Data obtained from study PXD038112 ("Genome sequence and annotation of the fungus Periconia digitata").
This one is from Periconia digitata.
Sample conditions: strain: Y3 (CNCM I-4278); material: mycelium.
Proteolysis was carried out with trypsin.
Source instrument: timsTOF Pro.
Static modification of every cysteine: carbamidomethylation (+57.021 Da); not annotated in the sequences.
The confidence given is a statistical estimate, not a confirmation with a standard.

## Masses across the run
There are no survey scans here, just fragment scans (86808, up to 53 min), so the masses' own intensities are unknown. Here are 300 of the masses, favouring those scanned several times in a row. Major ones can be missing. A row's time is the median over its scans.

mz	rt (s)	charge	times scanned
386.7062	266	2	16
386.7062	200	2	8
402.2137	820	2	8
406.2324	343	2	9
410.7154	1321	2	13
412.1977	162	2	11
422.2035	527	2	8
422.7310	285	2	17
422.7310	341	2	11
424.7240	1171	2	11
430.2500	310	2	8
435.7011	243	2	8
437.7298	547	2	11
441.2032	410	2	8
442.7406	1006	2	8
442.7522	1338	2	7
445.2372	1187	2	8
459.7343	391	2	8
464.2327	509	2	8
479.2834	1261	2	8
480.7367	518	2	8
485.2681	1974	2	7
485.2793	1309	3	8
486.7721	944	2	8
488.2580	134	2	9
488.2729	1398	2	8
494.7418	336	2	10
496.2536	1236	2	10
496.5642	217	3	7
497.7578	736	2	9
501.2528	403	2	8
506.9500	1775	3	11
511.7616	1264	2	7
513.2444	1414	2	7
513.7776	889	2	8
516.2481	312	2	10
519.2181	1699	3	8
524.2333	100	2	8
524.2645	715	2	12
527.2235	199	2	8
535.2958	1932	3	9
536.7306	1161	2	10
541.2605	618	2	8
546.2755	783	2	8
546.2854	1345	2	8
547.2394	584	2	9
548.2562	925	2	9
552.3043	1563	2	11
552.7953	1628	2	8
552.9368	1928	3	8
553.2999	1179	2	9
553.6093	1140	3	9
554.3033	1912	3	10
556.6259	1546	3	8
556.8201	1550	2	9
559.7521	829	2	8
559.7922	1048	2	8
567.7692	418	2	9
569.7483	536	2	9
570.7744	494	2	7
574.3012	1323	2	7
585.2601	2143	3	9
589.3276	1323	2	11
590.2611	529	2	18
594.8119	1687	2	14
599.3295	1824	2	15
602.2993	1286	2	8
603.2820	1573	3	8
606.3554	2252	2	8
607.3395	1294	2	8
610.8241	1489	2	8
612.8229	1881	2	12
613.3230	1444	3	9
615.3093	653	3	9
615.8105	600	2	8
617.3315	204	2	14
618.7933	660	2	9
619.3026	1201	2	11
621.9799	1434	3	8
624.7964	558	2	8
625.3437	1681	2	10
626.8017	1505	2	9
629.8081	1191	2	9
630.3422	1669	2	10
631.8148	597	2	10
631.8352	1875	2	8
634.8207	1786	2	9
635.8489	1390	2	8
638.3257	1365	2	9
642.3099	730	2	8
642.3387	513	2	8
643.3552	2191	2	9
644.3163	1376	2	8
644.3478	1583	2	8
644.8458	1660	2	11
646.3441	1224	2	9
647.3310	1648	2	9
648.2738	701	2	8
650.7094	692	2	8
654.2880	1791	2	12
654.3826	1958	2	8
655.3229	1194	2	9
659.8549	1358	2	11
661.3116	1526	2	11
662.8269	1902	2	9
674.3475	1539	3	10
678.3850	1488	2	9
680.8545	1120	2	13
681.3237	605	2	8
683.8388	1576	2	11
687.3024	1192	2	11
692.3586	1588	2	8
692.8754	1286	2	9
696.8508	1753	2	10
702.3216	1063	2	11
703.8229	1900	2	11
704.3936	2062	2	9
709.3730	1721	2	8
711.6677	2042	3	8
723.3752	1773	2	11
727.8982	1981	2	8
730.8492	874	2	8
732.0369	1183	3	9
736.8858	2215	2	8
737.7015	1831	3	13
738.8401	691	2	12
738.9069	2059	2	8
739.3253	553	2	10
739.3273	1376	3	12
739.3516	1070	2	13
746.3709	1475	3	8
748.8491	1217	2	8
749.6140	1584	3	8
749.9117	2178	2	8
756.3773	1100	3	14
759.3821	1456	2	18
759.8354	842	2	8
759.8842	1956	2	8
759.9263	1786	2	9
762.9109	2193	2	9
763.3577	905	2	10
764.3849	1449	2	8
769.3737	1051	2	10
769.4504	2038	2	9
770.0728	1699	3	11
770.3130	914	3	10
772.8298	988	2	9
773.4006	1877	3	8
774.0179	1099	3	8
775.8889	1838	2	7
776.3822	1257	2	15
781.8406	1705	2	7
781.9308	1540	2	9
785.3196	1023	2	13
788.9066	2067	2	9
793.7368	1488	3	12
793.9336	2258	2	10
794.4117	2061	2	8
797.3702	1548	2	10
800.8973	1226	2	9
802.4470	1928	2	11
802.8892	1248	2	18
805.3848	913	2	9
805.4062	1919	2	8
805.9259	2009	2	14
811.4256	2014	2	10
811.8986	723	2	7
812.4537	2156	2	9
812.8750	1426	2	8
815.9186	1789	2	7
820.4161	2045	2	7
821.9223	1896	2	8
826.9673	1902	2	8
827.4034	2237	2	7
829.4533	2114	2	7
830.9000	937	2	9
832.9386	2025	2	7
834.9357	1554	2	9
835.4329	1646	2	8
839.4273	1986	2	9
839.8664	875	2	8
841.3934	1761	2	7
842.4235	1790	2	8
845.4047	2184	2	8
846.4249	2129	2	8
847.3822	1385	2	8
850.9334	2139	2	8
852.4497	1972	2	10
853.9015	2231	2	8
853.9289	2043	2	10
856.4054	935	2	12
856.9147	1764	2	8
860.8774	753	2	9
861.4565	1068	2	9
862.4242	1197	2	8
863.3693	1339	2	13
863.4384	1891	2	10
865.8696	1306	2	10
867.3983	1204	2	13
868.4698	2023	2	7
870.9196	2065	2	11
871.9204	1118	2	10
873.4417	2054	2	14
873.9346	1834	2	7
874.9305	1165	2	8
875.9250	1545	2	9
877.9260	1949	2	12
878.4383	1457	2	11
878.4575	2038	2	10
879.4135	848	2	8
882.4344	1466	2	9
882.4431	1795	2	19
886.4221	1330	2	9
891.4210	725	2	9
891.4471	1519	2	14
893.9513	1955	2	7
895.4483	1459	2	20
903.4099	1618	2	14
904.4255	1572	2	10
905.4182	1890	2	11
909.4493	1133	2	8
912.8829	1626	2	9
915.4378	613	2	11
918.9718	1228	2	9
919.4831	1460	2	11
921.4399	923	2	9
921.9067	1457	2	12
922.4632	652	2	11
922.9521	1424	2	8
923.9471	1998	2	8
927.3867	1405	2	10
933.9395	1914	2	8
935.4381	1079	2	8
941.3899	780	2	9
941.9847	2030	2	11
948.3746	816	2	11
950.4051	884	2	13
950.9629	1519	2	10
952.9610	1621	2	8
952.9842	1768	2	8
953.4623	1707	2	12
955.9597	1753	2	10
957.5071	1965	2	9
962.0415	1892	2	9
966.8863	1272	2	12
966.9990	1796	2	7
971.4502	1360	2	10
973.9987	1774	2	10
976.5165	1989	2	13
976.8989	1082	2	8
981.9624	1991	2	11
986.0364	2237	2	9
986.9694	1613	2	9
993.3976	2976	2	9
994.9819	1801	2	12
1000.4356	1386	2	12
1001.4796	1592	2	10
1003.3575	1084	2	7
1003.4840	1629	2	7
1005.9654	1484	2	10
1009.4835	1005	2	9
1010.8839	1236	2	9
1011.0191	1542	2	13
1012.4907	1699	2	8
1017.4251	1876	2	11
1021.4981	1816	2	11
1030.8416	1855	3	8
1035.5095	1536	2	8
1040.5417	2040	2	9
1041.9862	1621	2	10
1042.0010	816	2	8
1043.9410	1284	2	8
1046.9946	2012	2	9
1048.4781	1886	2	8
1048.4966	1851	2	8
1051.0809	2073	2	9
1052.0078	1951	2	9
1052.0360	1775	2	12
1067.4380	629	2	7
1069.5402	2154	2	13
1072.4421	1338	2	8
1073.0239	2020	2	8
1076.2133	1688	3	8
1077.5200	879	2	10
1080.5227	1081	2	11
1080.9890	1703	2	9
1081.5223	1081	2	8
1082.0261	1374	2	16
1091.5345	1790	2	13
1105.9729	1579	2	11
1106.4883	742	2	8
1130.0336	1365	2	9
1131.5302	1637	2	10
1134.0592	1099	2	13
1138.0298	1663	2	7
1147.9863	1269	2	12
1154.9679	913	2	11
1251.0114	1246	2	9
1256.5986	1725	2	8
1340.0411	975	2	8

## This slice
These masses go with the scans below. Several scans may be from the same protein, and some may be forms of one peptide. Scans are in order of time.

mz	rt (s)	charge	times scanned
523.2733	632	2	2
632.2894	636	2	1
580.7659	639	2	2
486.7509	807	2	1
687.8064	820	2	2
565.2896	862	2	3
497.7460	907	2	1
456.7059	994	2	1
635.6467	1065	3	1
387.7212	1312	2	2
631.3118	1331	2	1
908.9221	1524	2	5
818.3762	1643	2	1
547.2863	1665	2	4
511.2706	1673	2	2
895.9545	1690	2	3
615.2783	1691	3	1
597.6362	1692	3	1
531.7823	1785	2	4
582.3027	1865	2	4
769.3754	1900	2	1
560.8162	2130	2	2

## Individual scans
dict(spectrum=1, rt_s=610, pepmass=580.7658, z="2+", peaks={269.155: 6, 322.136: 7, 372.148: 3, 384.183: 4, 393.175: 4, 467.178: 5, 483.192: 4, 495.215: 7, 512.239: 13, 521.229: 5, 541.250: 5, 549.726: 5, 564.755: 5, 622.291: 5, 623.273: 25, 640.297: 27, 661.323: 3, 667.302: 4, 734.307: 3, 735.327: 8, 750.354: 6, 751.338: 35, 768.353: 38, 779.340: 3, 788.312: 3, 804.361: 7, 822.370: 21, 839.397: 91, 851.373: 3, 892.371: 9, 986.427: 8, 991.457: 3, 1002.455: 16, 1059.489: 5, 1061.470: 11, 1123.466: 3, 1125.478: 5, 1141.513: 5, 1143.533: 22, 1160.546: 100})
Peak labels: y2 (269.155); y3 (384.183); y4 (512.239); y5 (640.297); y6 (768.353); y7 (839.397); y8 (1002.455); b3 (322.136); b4 (393.175); b5 (521.229); b8 (892.371); y4-17 (495.215); y5-18 (622.291); y5-17 (623.273); y6-18 (750.354); y6-17 (751.338); y7-17 (822.370); int QQD (372.148)
Proposed sequence: TGYAQQQDLH - confident
Source protein: ABC transporter domain-containing protein (PDIGIT_LOCUS3732, A0A9W4U8C4)

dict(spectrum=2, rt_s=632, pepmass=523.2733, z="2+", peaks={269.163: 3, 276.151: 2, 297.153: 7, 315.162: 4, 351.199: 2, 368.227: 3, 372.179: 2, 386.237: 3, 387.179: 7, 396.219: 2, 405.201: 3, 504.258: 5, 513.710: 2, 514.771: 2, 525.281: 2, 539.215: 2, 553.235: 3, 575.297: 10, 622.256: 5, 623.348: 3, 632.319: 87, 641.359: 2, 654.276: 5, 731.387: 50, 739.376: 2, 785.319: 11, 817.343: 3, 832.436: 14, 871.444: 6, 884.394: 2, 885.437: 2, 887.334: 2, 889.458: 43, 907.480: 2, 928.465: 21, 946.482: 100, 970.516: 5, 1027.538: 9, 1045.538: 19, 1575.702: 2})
Peak labels: y2 (276.151); y3 (405.201); y4 (504.258); y5 (575.297); y6 (632.319); y7 (731.387); y8 (832.436); y9 (889.458); y10 (946.482); b4 (315.162); b8 (641.359); y3-18 (387.179); y9-18 (871.444); y10-18 (928.465); b4-18 (297.153); b5-18 (396.219); b8-18 (623.348); parent-17^2 (514.771); parent (1045.538)
Proposed sequence: VGGTVGAVEEK - confident
Source protein: ABC transporter domain-containing protein (PDIGIT_LOCUS3732, A0A9W4U8C4)

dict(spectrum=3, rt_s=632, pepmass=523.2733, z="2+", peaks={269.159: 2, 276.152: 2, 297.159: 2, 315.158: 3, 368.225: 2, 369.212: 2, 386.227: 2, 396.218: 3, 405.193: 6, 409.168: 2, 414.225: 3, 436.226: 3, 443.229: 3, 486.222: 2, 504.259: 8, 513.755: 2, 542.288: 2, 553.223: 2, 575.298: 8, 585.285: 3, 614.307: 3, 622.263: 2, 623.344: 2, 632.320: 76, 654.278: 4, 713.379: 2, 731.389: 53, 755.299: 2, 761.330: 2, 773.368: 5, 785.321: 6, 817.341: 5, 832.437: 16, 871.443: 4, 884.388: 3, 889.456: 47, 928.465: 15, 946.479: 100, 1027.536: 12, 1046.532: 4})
Same precursor as scan 2 and at about the same time. Shared peaks include that scan's y3, y4, y5, y6, y7, y8, y9 and y10.
Peak labels: y2 (276.152); y3 (405.193); y4 (504.259); y5 (575.298); y6 (632.320); y7 (731.389); y8 (832.437); y9 (889.456); y10 (946.479); b4 (315.158); b5 (414.225); b7 (542.288); y6-18 (614.307); y7-18 (713.379); y9-18 (871.443); y9-18^2 (436.226); y10-18 (928.465); b4-18 (297.159); b5-18 (396.218); b8-18 (623.344)
Proposed sequence: VGGTVGAVEEK - confident
Source protein: ABC transporter domain-containing protein (PDIGIT_LOCUS3732, A0A9W4U8C4)

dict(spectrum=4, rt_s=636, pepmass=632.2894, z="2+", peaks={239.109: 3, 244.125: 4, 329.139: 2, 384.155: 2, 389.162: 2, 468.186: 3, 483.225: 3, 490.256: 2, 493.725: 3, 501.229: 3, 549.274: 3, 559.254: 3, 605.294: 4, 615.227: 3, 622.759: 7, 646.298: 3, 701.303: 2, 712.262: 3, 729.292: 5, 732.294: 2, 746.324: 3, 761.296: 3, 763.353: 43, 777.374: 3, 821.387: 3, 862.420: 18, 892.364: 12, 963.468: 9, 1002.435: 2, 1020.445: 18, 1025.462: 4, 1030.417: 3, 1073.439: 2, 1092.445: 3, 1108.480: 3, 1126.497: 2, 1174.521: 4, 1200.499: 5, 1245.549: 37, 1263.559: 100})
Peak labels: y4 (490.256); y5 (605.294); y7 (763.353); y8 (862.420); y9 (963.468); b6 (501.229); y7-17 (746.324); b5-18 (384.155); b6-18 (483.225)
Proposed sequence: GGDATVGTDSEVR - probable
Source protein: AAA+ ATPase domain-containing protein (PDIGIT_LOCUS11697, A0A9W4UPT0)

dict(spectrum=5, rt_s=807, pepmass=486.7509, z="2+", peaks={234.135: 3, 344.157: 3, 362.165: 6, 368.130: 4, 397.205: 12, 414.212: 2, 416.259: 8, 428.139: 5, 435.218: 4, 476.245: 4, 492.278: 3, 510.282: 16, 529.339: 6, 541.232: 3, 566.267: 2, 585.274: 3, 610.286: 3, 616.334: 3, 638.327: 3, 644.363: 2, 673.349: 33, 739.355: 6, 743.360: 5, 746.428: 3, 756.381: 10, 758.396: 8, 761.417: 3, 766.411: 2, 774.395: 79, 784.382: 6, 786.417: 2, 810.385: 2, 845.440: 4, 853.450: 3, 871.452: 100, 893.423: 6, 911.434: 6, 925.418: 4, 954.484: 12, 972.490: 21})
Peak labels: y3 (397.205); y4 (510.282); y5 (673.349); y6 (774.395); y7 (871.452); b6 (739.355); y4-18 (492.278); y6-18 (756.381); parent (972.490); int PTY-18 (344.157); int PTY (362.165)
Proposed sequence: TPTYIYSK - confident
Source protein: ABC transporter domain-containing protein (PDIGIT_LOCUS3732, A0A9W4U8C4)

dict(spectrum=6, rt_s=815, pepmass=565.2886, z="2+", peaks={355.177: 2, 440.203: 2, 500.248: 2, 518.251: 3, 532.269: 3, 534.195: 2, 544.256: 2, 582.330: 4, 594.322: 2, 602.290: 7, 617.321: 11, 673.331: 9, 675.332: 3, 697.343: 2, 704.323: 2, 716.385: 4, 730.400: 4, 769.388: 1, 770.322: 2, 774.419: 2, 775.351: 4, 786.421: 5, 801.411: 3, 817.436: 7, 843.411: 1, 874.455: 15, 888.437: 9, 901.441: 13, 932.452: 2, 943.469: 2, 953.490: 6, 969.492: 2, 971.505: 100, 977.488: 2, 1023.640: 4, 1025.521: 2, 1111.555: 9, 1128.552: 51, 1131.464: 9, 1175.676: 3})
Peak labels: y5 (518.251); y6 (617.321); y7 (730.400); y8 (817.436); y9 (874.455); y10 (971.505); y5-18 (500.248); y10-18 (953.490); b7-18 (594.322)
Proposed sequence: GTPGSIVQDAGK - confident
Source protein: DUF3074 domain-containing protein (PDIGIT_LOCUS6157, A0A9W4UBE3)

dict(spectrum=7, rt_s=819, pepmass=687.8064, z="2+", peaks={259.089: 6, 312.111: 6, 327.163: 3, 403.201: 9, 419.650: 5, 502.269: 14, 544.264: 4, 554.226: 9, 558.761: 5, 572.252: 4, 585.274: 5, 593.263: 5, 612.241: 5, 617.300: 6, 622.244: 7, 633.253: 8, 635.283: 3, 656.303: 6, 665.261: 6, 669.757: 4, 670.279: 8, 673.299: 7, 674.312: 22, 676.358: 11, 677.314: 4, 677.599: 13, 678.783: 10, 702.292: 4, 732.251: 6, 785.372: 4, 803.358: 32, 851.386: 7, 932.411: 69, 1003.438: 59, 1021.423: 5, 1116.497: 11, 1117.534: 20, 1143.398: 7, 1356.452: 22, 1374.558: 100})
Peak labels: y5 (403.201); y6 (502.269); y7 (617.300); y8 (674.312); y9 (803.358); y10 (932.411); y11 (1003.438); y12^2 (558.761); b2 (259.089); b5 (572.252); y8-18 (656.303)
Proposed sequence: EELAEEGDVGGGGR - confident
Source protein: DUF3074 domain-containing protein (PDIGIT_LOCUS6157, A0A9W4UBE3)

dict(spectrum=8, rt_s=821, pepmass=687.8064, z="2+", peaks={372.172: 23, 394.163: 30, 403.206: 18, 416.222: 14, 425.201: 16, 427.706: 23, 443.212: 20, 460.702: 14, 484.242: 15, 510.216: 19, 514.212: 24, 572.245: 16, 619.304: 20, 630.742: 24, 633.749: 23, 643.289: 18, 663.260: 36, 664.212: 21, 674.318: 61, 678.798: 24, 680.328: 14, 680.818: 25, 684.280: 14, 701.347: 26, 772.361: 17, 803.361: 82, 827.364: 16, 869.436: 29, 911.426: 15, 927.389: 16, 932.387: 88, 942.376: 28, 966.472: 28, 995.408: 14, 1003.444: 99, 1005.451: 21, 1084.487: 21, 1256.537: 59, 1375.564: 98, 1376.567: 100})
The same precursor as scan 7 and at about the same time. Recurring here: scan 7's b5, y5, y8, y9 and y11.
Peak labels: y5 (403.206); y8 (674.318); y9 (803.361); y11 (1003.444); b3 (372.172); b4 (443.212); b5 (572.245); b4-18 (425.201); parent-18^2 (678.798)
Proposed sequence: EELAEEGDVGGGGR - probable
Source protein: DUF3074 domain-containing protein (PDIGIT_LOCUS6157, A0A9W4UBE3)

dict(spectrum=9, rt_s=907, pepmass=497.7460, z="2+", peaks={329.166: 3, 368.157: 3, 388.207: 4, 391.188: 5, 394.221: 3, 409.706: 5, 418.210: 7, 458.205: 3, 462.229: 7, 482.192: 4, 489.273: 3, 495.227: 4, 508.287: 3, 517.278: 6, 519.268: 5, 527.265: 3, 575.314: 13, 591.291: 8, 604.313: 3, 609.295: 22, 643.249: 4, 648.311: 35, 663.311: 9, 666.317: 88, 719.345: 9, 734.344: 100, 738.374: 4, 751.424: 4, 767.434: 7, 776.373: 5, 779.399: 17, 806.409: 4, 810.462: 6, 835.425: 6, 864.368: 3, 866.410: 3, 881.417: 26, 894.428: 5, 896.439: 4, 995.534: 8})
Peak labels: y3 (391.188); y4 (462.229); y5 (609.295); y6 (666.317); y7 (779.399); b7 (604.313); y5-18 (591.291); y6-18 (648.311)
Proposed sequence: GGTIGFAESR - probable
Source protein: DUF3074 domain-containing protein (PDIGIT_LOCUS6157, A0A9W4UBE3)

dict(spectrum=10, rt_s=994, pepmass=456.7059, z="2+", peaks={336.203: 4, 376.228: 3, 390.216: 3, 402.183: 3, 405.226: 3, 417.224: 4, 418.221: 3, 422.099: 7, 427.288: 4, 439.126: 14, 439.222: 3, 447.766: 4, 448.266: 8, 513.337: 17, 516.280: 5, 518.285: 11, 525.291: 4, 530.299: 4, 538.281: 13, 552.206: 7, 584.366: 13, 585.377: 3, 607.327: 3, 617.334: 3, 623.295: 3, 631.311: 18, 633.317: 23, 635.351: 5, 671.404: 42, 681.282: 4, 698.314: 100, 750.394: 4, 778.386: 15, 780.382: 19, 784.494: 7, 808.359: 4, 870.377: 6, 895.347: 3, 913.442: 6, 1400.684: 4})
Peak labels: y4 (538.281); y5 (698.314); y5-17 (681.282); int CYD (439.126)
Proposed sequence: DVCYDIK - possible
Source protein: ABC transporter domain-containing protein (PDIGIT_LOCUS3732, A0A9W4U8C4), if the peptide is right

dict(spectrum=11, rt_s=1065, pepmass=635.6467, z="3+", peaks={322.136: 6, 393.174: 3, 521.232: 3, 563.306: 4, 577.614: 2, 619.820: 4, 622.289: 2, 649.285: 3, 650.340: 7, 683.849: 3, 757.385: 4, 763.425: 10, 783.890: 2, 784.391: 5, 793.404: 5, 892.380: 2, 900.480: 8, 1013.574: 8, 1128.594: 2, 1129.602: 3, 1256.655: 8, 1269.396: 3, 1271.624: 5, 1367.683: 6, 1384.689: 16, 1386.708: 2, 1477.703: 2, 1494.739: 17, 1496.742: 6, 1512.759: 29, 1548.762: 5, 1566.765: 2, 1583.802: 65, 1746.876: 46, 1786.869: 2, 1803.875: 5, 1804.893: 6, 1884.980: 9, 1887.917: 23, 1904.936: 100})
Against scan 1, the neutral mass is about 744.40 Da heavier. Recurring here: that scan's b3, b4, b5 and b8. Shifted by that mass: scan 1's y2 to 1013.574 (y9 here), y3 to 1128.594 (y10 here), y4 to 1256.655 (y11 here), y5 to 1384.689 (y12 here), y6 to 1512.759 (y13 here).
Peak labels: y5 (563.306); y6 (650.340); y7 (763.425); y8 (900.480); y9 (1013.574); y10 (1128.594); y11 (1256.655); y12 (1384.689); y13 (1512.759); y14 (1583.802); y15 (1746.876); y16 (1803.875); b3 (322.136); b4 (393.174); b5 (521.232); b6 (649.285); b8 (892.380); y11-18^2 (619.820); y12-17 (1367.683); y12-18^2 (683.849); y13-18 (1494.739); y14-17 (1566.765); y14-17^2 (783.890); y16-17 (1786.869); parent (1904.936); y10 13C (1129.602); y16 13C (1804.893)
Proposed sequence: TGYAQQQDLHLSTSTVR - confident
Source protein: ABC transporter domain-containing protein (PDIGIT_LOCUS3732, A0A9W4U8C4)

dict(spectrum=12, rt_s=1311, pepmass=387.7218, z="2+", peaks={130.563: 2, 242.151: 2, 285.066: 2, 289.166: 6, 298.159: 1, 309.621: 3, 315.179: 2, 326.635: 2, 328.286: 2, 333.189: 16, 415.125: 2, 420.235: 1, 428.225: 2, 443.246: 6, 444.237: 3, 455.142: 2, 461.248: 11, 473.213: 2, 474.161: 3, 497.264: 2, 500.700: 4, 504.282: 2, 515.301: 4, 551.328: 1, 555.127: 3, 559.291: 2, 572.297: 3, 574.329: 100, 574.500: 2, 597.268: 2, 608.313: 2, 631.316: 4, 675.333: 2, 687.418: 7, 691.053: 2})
Peak labels: y2 (289.166); y4 (461.248); y5 (574.329); y6 (687.418)
Proposed sequence: SLLATNR - possible
Source protein: AAA+ ATPase domain-containing protein (PDIGIT_LOCUS11697, A0A9W4UPT0), if the peptide is right

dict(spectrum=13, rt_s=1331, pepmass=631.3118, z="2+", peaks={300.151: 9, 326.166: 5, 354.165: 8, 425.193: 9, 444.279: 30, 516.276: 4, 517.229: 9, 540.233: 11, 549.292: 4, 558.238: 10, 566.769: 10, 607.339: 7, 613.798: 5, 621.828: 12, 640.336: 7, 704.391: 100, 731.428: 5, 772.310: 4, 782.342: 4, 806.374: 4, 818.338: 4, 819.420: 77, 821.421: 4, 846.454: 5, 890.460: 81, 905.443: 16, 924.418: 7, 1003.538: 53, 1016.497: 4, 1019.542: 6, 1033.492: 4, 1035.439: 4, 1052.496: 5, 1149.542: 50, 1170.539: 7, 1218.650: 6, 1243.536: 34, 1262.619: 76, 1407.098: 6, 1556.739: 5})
Peak labels: nothing assigned
Proposed sequence: unknown

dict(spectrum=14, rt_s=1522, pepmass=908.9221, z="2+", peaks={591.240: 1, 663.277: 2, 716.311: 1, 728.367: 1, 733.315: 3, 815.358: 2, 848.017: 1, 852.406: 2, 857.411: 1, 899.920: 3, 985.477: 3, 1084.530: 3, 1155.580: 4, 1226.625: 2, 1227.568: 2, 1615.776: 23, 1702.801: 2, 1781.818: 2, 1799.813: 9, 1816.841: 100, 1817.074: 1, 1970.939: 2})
Peak labels: y6 (728.367); y7 (857.411); y8 (985.477); y9 (1084.530); y10 (1155.580); y11 (1226.625); y14 (1615.776); y15 (1702.801); b5 (591.240); b7 (733.315); b8-17 (815.358); parent-18^2 (899.920); parent (1816.841)
Proposed sequence: NSPEYAAVQEHLAEMK - confident
Source protein: ABC transporter domain-containing protein (PDIGIT_LOCUS3732, A0A9W4U8C4)

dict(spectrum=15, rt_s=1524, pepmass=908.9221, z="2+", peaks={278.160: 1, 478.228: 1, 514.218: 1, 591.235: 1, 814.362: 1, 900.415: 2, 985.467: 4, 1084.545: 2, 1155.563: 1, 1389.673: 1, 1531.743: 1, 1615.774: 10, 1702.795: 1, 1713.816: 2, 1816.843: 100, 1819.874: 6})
Same precursor as scan 14 and at about the same time. Recurring here: scan 14's b5, y8, y9, y10, y14 and y15.
Peak labels: y4 (478.228); y8 (985.467); y9 (1084.545); y10 (1155.563); y12 (1389.673); y14 (1615.774); y15 (1702.795); b5 (591.235); b8-18 (814.362); parent-17^2 (900.415); parent (1816.843)
Proposed sequence: NSPEYAAVQEHLAEMK - confident
Source protein: ABC transporter domain-containing protein (PDIGIT_LOCUS3732, A0A9W4U8C4)

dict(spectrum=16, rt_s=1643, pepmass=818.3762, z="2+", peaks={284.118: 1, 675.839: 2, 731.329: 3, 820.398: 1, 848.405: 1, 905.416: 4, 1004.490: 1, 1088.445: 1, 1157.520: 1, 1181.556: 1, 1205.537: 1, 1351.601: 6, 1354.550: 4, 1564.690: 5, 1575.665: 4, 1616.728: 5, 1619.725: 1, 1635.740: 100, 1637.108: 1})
Peak labels: y8 (848.405); y9 (905.416); y10 (1004.490); y12 (1205.537); y15 (1564.690); b3 (284.118); b7 (731.329); parent (1635.740)
Proposed sequence: APDFSNVGGLTGEDEK - probable
Source protein: AAA+ ATPase domain-containing protein (PDIGIT_LOCUS11697, A0A9W4UPT0)

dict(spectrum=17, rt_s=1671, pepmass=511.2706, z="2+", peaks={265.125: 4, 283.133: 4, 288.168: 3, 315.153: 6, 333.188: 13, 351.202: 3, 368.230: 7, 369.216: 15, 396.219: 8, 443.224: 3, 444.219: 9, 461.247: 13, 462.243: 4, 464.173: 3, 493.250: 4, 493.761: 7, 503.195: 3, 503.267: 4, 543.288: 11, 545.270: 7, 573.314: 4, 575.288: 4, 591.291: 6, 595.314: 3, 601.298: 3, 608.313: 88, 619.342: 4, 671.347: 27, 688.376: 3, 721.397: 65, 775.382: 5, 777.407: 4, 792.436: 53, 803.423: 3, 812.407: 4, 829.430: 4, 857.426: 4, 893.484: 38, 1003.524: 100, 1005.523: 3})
Peak labels: y2 (333.188); y3 (461.247); y4 (608.313); y5 (721.397); y6 (792.436); y7 (893.484); y3-17 (444.219); y4-17 (591.291); b3-18 (283.133); b4-18 (396.219); b5-18 (543.288); b6-18 (671.347); b7-18 (857.426)
Proposed sequence: QTAIFQWK - confident
Source protein: ABC transporter domain-containing protein (PDIGIT_LOCUS3732, A0A9W4U8C4)

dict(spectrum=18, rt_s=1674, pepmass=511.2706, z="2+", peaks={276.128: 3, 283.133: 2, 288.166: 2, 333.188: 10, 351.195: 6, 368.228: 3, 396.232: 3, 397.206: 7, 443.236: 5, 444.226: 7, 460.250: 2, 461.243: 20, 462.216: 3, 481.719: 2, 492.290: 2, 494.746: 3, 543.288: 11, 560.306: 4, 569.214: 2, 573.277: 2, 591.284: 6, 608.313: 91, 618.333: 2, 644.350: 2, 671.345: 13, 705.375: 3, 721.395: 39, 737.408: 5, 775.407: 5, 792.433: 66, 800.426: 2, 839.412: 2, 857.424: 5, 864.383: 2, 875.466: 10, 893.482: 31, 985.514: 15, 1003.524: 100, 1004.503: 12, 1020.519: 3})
The same precursor as scan 17 and at about the same time. Recurring here: that scan's y2, y3, y4, y5, y6 and y7.
Peak labels: y2 (333.188); y3 (461.243); y4 (608.313); y5 (721.395); y6 (792.433); y7 (893.482); y3-18 (443.236); y4-17 (591.284); y6-17 (775.407); y7-18 (875.466); b3-18 (283.133); b4-17 (397.206); b5-18 (543.288); b6-18 (671.345); b7-18 (857.424); int AIFQ (460.250)
Proposed sequence: QTAIFQWK - confident
Source protein: ABC transporter domain-containing protein (PDIGIT_LOCUS3732, A0A9W4U8C4)

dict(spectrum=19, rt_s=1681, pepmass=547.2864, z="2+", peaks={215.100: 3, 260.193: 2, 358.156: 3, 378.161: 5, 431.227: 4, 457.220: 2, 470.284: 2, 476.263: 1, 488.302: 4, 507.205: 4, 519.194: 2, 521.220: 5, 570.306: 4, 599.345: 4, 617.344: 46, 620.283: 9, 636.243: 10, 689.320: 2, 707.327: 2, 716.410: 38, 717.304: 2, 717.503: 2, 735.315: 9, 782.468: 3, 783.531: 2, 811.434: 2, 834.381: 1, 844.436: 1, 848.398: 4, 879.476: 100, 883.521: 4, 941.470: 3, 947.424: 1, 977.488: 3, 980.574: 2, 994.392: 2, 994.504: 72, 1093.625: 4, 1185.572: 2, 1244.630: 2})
Peak labels: y2 (260.193); y4 (488.302); y5 (617.344); y6 (716.410); y7 (879.476); y8 (994.504); b2 (215.100); b3 (378.161); b6 (735.315); b7 (834.381); y4-18 (470.284); b6-18 (717.304); int VEE (358.156); int DYVE (507.205); int YVEE (521.220)
Proposed sequence: VDYVEEVIK - confident
Source protein: ABC transporter domain-containing protein (PDIGIT_LOCUS3732, A0A9W4U8C4)

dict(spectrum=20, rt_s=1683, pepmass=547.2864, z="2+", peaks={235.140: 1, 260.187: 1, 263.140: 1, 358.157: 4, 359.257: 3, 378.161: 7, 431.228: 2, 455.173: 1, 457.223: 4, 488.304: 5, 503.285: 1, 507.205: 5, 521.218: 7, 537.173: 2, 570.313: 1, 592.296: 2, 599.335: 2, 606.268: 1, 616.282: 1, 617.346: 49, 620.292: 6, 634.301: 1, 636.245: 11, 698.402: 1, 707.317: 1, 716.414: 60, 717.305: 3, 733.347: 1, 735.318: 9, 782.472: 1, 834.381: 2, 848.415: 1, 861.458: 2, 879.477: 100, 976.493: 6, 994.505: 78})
The same precursor as scan 19 and at about the same time. The peaks in common include that scan's b3, b6, b7, y4, y5, y6, y7 and y8.
Peak labels: y4 (488.304); y5 (617.346); y6 (716.414); y7 (879.477); y8 (994.505); b3 (378.161); b5 (606.268); b6 (735.318); b7 (834.381); y5-18 (599.335); y6-18 (698.402); y7-18 (861.458); y8-18 (976.493); b6-18 (717.305); a6 (707.317); int VEE (358.157); int VEEV (457.223); int DYVE (507.205); int YVEE (521.218)
Proposed sequence: VDYVEEVIK - confident
Source protein: ABC transporter domain-containing protein (PDIGIT_LOCUS3732, A0A9W4U8C4)

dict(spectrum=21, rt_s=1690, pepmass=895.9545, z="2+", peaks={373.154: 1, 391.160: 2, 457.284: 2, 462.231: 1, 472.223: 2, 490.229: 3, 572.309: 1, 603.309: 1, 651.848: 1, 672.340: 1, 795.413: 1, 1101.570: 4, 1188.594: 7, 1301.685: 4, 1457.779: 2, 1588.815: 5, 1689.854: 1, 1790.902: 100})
Peak labels: y4 (457.284); y5 (572.309); y10 (1101.570); y11 (1188.594); y12 (1301.685); y14 (1457.779); y15 (1588.815); y16 (1689.854); b4 (391.160); b5 (490.229); b6 (603.309); b4-18 (373.154); b5-18 (472.223); b7-18 (672.340); a5 (462.231); parent (1790.902)
Proposed sequence: TTMGVISGEMLVDGKPR - confident
Source protein: ABC transporter domain-containing protein (PDIGIT_LOCUS3732, A0A9W4U8C4)

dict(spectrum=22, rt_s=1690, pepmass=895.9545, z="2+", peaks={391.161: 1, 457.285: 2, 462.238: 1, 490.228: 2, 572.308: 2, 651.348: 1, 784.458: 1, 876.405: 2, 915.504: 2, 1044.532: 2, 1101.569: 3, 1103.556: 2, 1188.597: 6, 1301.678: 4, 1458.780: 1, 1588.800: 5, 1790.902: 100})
Same precursor as scan 21 and at about the same time. Recurring here: that scan's b4, b5, y4, y5, y10, y11, y12 and y15.
Peak labels: y4 (457.285); y5 (572.308); y7 (784.458); y8 (915.504); y9 (1044.532); y10 (1101.569); y11 (1188.597); y12 (1301.678); y12^2 (651.348); y15 (1588.800); b4 (391.161); b5 (490.228); b9 (876.405); parent (1790.902)
Proposed sequence: TTMGVISGEMLVDGKPR - confident
Source protein: ABC transporter domain-containing protein (PDIGIT_LOCUS3732, A0A9W4U8C4)

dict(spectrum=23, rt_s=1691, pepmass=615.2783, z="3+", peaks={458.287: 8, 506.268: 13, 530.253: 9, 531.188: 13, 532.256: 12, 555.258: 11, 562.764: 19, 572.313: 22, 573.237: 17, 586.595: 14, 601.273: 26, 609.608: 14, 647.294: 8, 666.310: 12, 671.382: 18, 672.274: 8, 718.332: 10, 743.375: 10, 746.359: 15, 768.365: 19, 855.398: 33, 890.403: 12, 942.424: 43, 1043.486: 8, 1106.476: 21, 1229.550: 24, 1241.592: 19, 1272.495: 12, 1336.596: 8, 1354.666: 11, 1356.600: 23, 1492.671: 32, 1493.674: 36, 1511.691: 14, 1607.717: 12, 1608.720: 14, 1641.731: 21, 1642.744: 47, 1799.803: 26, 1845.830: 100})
Peak labels: nothing assigned
Proposed sequence: no confident match

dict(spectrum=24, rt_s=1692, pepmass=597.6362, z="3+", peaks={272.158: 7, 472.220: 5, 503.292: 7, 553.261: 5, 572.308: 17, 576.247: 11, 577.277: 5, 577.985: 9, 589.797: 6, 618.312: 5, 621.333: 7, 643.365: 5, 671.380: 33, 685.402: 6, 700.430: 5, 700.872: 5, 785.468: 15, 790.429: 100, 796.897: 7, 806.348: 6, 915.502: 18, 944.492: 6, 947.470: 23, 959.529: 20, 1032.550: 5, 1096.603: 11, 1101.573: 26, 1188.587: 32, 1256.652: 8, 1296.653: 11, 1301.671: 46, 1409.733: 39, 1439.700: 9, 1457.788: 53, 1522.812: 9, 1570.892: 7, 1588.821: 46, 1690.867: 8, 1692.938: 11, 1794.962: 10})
The same neutral mass as scan 21, in a different charge state and at about the same time. The peaks in common include scan 21's y5, y10, y11, y12, y14 and y15.
Peak labels: y5 (572.308); y6 (671.380); y8 (915.502); y10 (1101.573); y11 (1188.587); y12 (1301.671); y13^2 (700.872); y14 (1457.788); y15 (1588.821); b5-18 (472.220)
Proposed sequence: TTMGVISGEMLVDGKPR - confident
Source protein: ABC transporter domain-containing protein (PDIGIT_LOCUS3732, A0A9W4U8C4)

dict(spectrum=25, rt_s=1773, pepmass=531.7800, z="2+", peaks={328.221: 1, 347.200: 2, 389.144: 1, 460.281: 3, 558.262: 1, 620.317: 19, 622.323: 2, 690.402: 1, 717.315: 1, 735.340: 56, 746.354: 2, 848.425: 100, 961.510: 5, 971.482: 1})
Peak labels: y3 (347.200); y4 (460.281); y5 (620.317); y6 (735.340); y7 (848.425); y8 (961.510); b3 (328.221); int LDC (389.144)
Proposed sequence: TLLDCLATR - confident
Source protein: ABC transporter domain-containing protein (PDIGIT_LOCUS3732, A0A9W4U8C4)

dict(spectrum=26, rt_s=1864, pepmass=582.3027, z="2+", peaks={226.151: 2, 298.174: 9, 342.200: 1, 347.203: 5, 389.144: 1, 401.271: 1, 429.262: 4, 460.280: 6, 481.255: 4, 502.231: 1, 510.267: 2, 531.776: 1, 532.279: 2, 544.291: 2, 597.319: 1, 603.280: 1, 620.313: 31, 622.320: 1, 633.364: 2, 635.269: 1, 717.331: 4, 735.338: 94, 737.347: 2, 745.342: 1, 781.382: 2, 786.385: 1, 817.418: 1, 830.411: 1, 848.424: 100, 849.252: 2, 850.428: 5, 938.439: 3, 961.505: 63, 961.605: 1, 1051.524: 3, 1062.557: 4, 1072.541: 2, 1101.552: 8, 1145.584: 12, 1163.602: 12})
Relative to scan 25, this peptide measures about 101.05 Da heavier. Shared peaks include scan 25's y3, y4, y5, y6, y7 and y8. Shifted by that mass: scan 25's b3 to 429.262 (b4 here).
Peak labels: y3 (347.203); y4 (460.280); y5 (620.313); y6 (735.338); y7 (848.424); y8 (961.505); y8^2 (481.255); y9 (1062.557); y9^2 (531.776); b4 (429.262); b5 (544.291); b7 (817.418); y5-17 (603.280); y6-18 (717.331); y7-18 (830.411); b3-18 (298.174); a4 (401.271); parent (1163.602); int LLD (342.200); int LDC (389.144); int LLDC (502.231)
Proposed sequence: TTLLDCLATR - confident
Source protein: ABC transporter domain-containing protein (PDIGIT_LOCUS3732, A0A9W4U8C4)

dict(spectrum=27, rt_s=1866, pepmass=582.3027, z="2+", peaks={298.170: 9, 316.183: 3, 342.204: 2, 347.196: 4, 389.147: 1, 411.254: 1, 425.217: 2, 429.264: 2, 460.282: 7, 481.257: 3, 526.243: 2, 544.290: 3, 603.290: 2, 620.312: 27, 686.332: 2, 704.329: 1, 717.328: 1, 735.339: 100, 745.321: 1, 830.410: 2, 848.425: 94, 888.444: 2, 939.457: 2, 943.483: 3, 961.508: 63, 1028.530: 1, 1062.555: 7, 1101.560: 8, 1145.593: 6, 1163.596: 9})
Same precursor as scan 26 and at about the same time. Recurring here: that scan's y3, y4, y5, y6, y7, y8, y8^2 and y9.
Peak labels: y3 (347.196); y4 (460.282); y5 (620.312); y6 (735.339); y7 (848.425); y8 (961.508); y8^2 (481.257); y9 (1062.555); b3 (316.183); b4 (429.264); b5 (544.290); b6 (704.329); b8 (888.444); y5-17 (603.290); y6-18 (717.328); y7-18 (830.410); y8-18 (943.483); b3-18 (298.170); b4-18 (411.254); parent (1163.596); int LDC (389.147)
Proposed sequence: TTLLDCLATR - confident
Source protein: ABC transporter domain-containing protein (PDIGIT_LOCUS3732, A0A9W4U8C4)

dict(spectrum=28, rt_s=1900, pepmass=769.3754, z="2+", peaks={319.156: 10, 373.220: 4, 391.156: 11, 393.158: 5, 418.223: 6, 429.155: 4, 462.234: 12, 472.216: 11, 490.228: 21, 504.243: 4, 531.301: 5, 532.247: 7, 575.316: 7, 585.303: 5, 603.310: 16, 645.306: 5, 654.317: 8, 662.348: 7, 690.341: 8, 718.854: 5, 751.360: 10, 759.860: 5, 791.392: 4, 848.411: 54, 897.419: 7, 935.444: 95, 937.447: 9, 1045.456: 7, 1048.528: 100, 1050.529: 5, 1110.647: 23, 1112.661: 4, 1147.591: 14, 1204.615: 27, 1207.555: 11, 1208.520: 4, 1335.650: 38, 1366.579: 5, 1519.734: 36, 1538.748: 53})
Compared with scan 24, the neutral mass is about 253.15 Da lighter. Shifted by that mass: scan 24's y5 to 319.156 (y3 here), y6 to 418.223 (y4 here), y8 to 662.348 (y6 here), y10 to 848.411 (y8 here), y11 to 935.444 (y9 here).
Peak labels: y3 (319.156); y4 (418.223); y5 (531.301); y6 (662.348); y7 (791.392); y8 (848.411); y9 (935.444); y10 (1048.528); y11 (1147.591); y12 (1204.615); y13 (1335.650); y14^2 (718.854); b4 (391.156); b5 (490.228); b6 (603.310); b7 (690.341); b5-18 (472.216); b6-18 (585.303); a5 (462.234); a6 (575.316)
Proposed sequence: TTMGVISGEMLVDGK - confident
Source protein: ABC transporter domain-containing protein (PDIGIT_LOCUS3732, A0A9W4U8C4)

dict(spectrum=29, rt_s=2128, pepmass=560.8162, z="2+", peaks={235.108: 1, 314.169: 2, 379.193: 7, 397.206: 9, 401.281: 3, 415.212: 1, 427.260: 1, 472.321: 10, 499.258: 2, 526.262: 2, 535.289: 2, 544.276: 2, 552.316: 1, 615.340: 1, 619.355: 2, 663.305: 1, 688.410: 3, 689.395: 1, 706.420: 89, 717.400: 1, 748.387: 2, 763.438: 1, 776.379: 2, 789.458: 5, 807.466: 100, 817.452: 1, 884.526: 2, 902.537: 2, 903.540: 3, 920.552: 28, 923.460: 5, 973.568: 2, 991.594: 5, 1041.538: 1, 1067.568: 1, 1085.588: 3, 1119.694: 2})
Peak labels: y3 (401.281); y4 (472.321); y6 (706.420); y7 (807.466); y8 (920.552); y9 (991.594); b3 (314.169); b4 (415.212); y6-18 (688.410); y6-17 (689.395); y7-18 (789.458); y8-18 (902.537); y9-18 (973.568); b4-18 (397.206); b5-18 (544.276); int FS (235.108)
Proposed sequence: EALTFSALLR - confident
Source protein: ABC transporter domain-containing protein (PDIGIT_LOCUS3732, A0A9W4U8C4)

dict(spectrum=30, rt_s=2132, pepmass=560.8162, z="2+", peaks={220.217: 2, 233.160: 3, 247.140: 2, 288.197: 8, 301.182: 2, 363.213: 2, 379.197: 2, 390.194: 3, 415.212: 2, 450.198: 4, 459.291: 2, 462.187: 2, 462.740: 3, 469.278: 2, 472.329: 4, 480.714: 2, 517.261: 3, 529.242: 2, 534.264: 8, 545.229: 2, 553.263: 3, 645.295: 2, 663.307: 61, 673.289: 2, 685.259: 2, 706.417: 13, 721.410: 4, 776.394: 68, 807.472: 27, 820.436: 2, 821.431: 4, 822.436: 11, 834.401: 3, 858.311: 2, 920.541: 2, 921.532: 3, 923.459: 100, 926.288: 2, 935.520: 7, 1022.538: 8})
The same precursor as scan 29 and at about the same time. The peaks in common include scan 29's b4, y4, y6, y7 and y8.
Peak labels: y2 (288.197); y4 (472.329); y6 (706.417); y7 (807.472); y8 (920.541); b4 (415.212)
Proposed sequence: EALTFSALLR - probable
Source protein: ABC transporter domain-containing protein (PDIGIT_LOCUS3732, A0A9W4U8C4)

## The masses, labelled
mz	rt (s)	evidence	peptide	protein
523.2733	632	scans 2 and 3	VGGTVGAVEEK	ABC transporter domain-containing protein (A0A9W4U8C4)
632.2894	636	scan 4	GGDATVGTDSEVR	AAA+ ATPase domain-containing protein (A0A9W4UPT0)
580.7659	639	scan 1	TGYAQQQDLH	ABC transporter domain-containing protein (A0A9W4U8C4)
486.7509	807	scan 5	TPTYIYSK	ABC transporter domain-containing protein (A0A9W4U8C4)
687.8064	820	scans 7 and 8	EELAEEGDVGGGGR	DUF3074 domain-containing protein (A0A9W4UBE3)
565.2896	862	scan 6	GTPGSIVQDAGK	DUF3074 domain-containing protein (A0A9W4UBE3)
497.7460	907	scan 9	GGTIGFAESR	DUF3074 domain-containing protein (A0A9W4UBE3)
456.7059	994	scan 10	DVCYDIK (only a guess)	ABC transporter domain-containing protein (A0A9W4U8C4), if the peptide is right
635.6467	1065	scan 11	TGYAQQQDLHLSTSTVR	ABC transporter domain-containing protein (A0A9W4U8C4)
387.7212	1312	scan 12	SLLATNR (uncertain)	AAA+ ATPase domain-containing protein (A0A9W4UPT0), if the peptide is right
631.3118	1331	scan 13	unknown	-
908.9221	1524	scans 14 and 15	NSPEYAAVQEHLAEMK	ABC transporter domain-containing protein (A0A9W4U8C4)
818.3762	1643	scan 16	APDFSNVGGLTGEDEK	AAA+ ATPase domain-containing protein (A0A9W4UPT0)
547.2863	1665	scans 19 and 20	VDYVEEVIK	ABC transporter domain-containing protein (A0A9W4U8C4)
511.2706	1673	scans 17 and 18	QTAIFQWK	ABC transporter domain-containing protein (A0A9W4U8C4)
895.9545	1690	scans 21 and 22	TTMGVISGEMLVDGKPR	ABC transporter domain-containing protein (A0A9W4U8C4)
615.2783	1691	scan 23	unknown	-
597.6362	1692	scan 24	TTMGVISGEMLVDGKPR	ABC transporter domain-containing protein (A0A9W4U8C4)
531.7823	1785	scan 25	TLLDCLATR	ABC transporter domain-containing protein (A0A9W4U8C4)
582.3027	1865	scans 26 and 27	TTLLDCLATR	ABC transporter domain-containing protein (A0A9W4U8C4)
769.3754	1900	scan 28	TTMGVISGEMLVDGK	ABC transporter domain-containing protein (A0A9W4U8C4)
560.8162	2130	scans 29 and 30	EALTFSALLR	ABC transporter domain-containing protein (A0A9W4U8C4)

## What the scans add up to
- Scans 1, 2, 3, 5, 11, 14, 15, 17, 18, 19, 20, 21, 22, 24, 25, 26, 27, 28, 29 and 30: 12 peptides of ABC transporter domain-containing protein (PDIGIT_LOCUS3732, A0A9W4U8C4). These scans cover residues 866-873, 913-939, 947-973, 984-992, 1148-1163, 1212-1219 and 1521-1531 of its 1561 residues. Scan 10 may belong here too.
- Scans 4 and 16: 2 peptides of AAA+ ATPase domain-containing protein (PDIGIT_LOCUS11697, A0A9W4UPT0). These scans cover residues 565-580 and 659-671 of its 745 residues. Scan 12 may belong here too.
- Scans 6, 7, 8 and 9: 3 peptides of DUF3074 domain-containing protein (PDIGIT_LOCUS6157, A0A9W4UBE3). These scans cover residues 282-291, 339-350 and 665-678 of its 702 residues.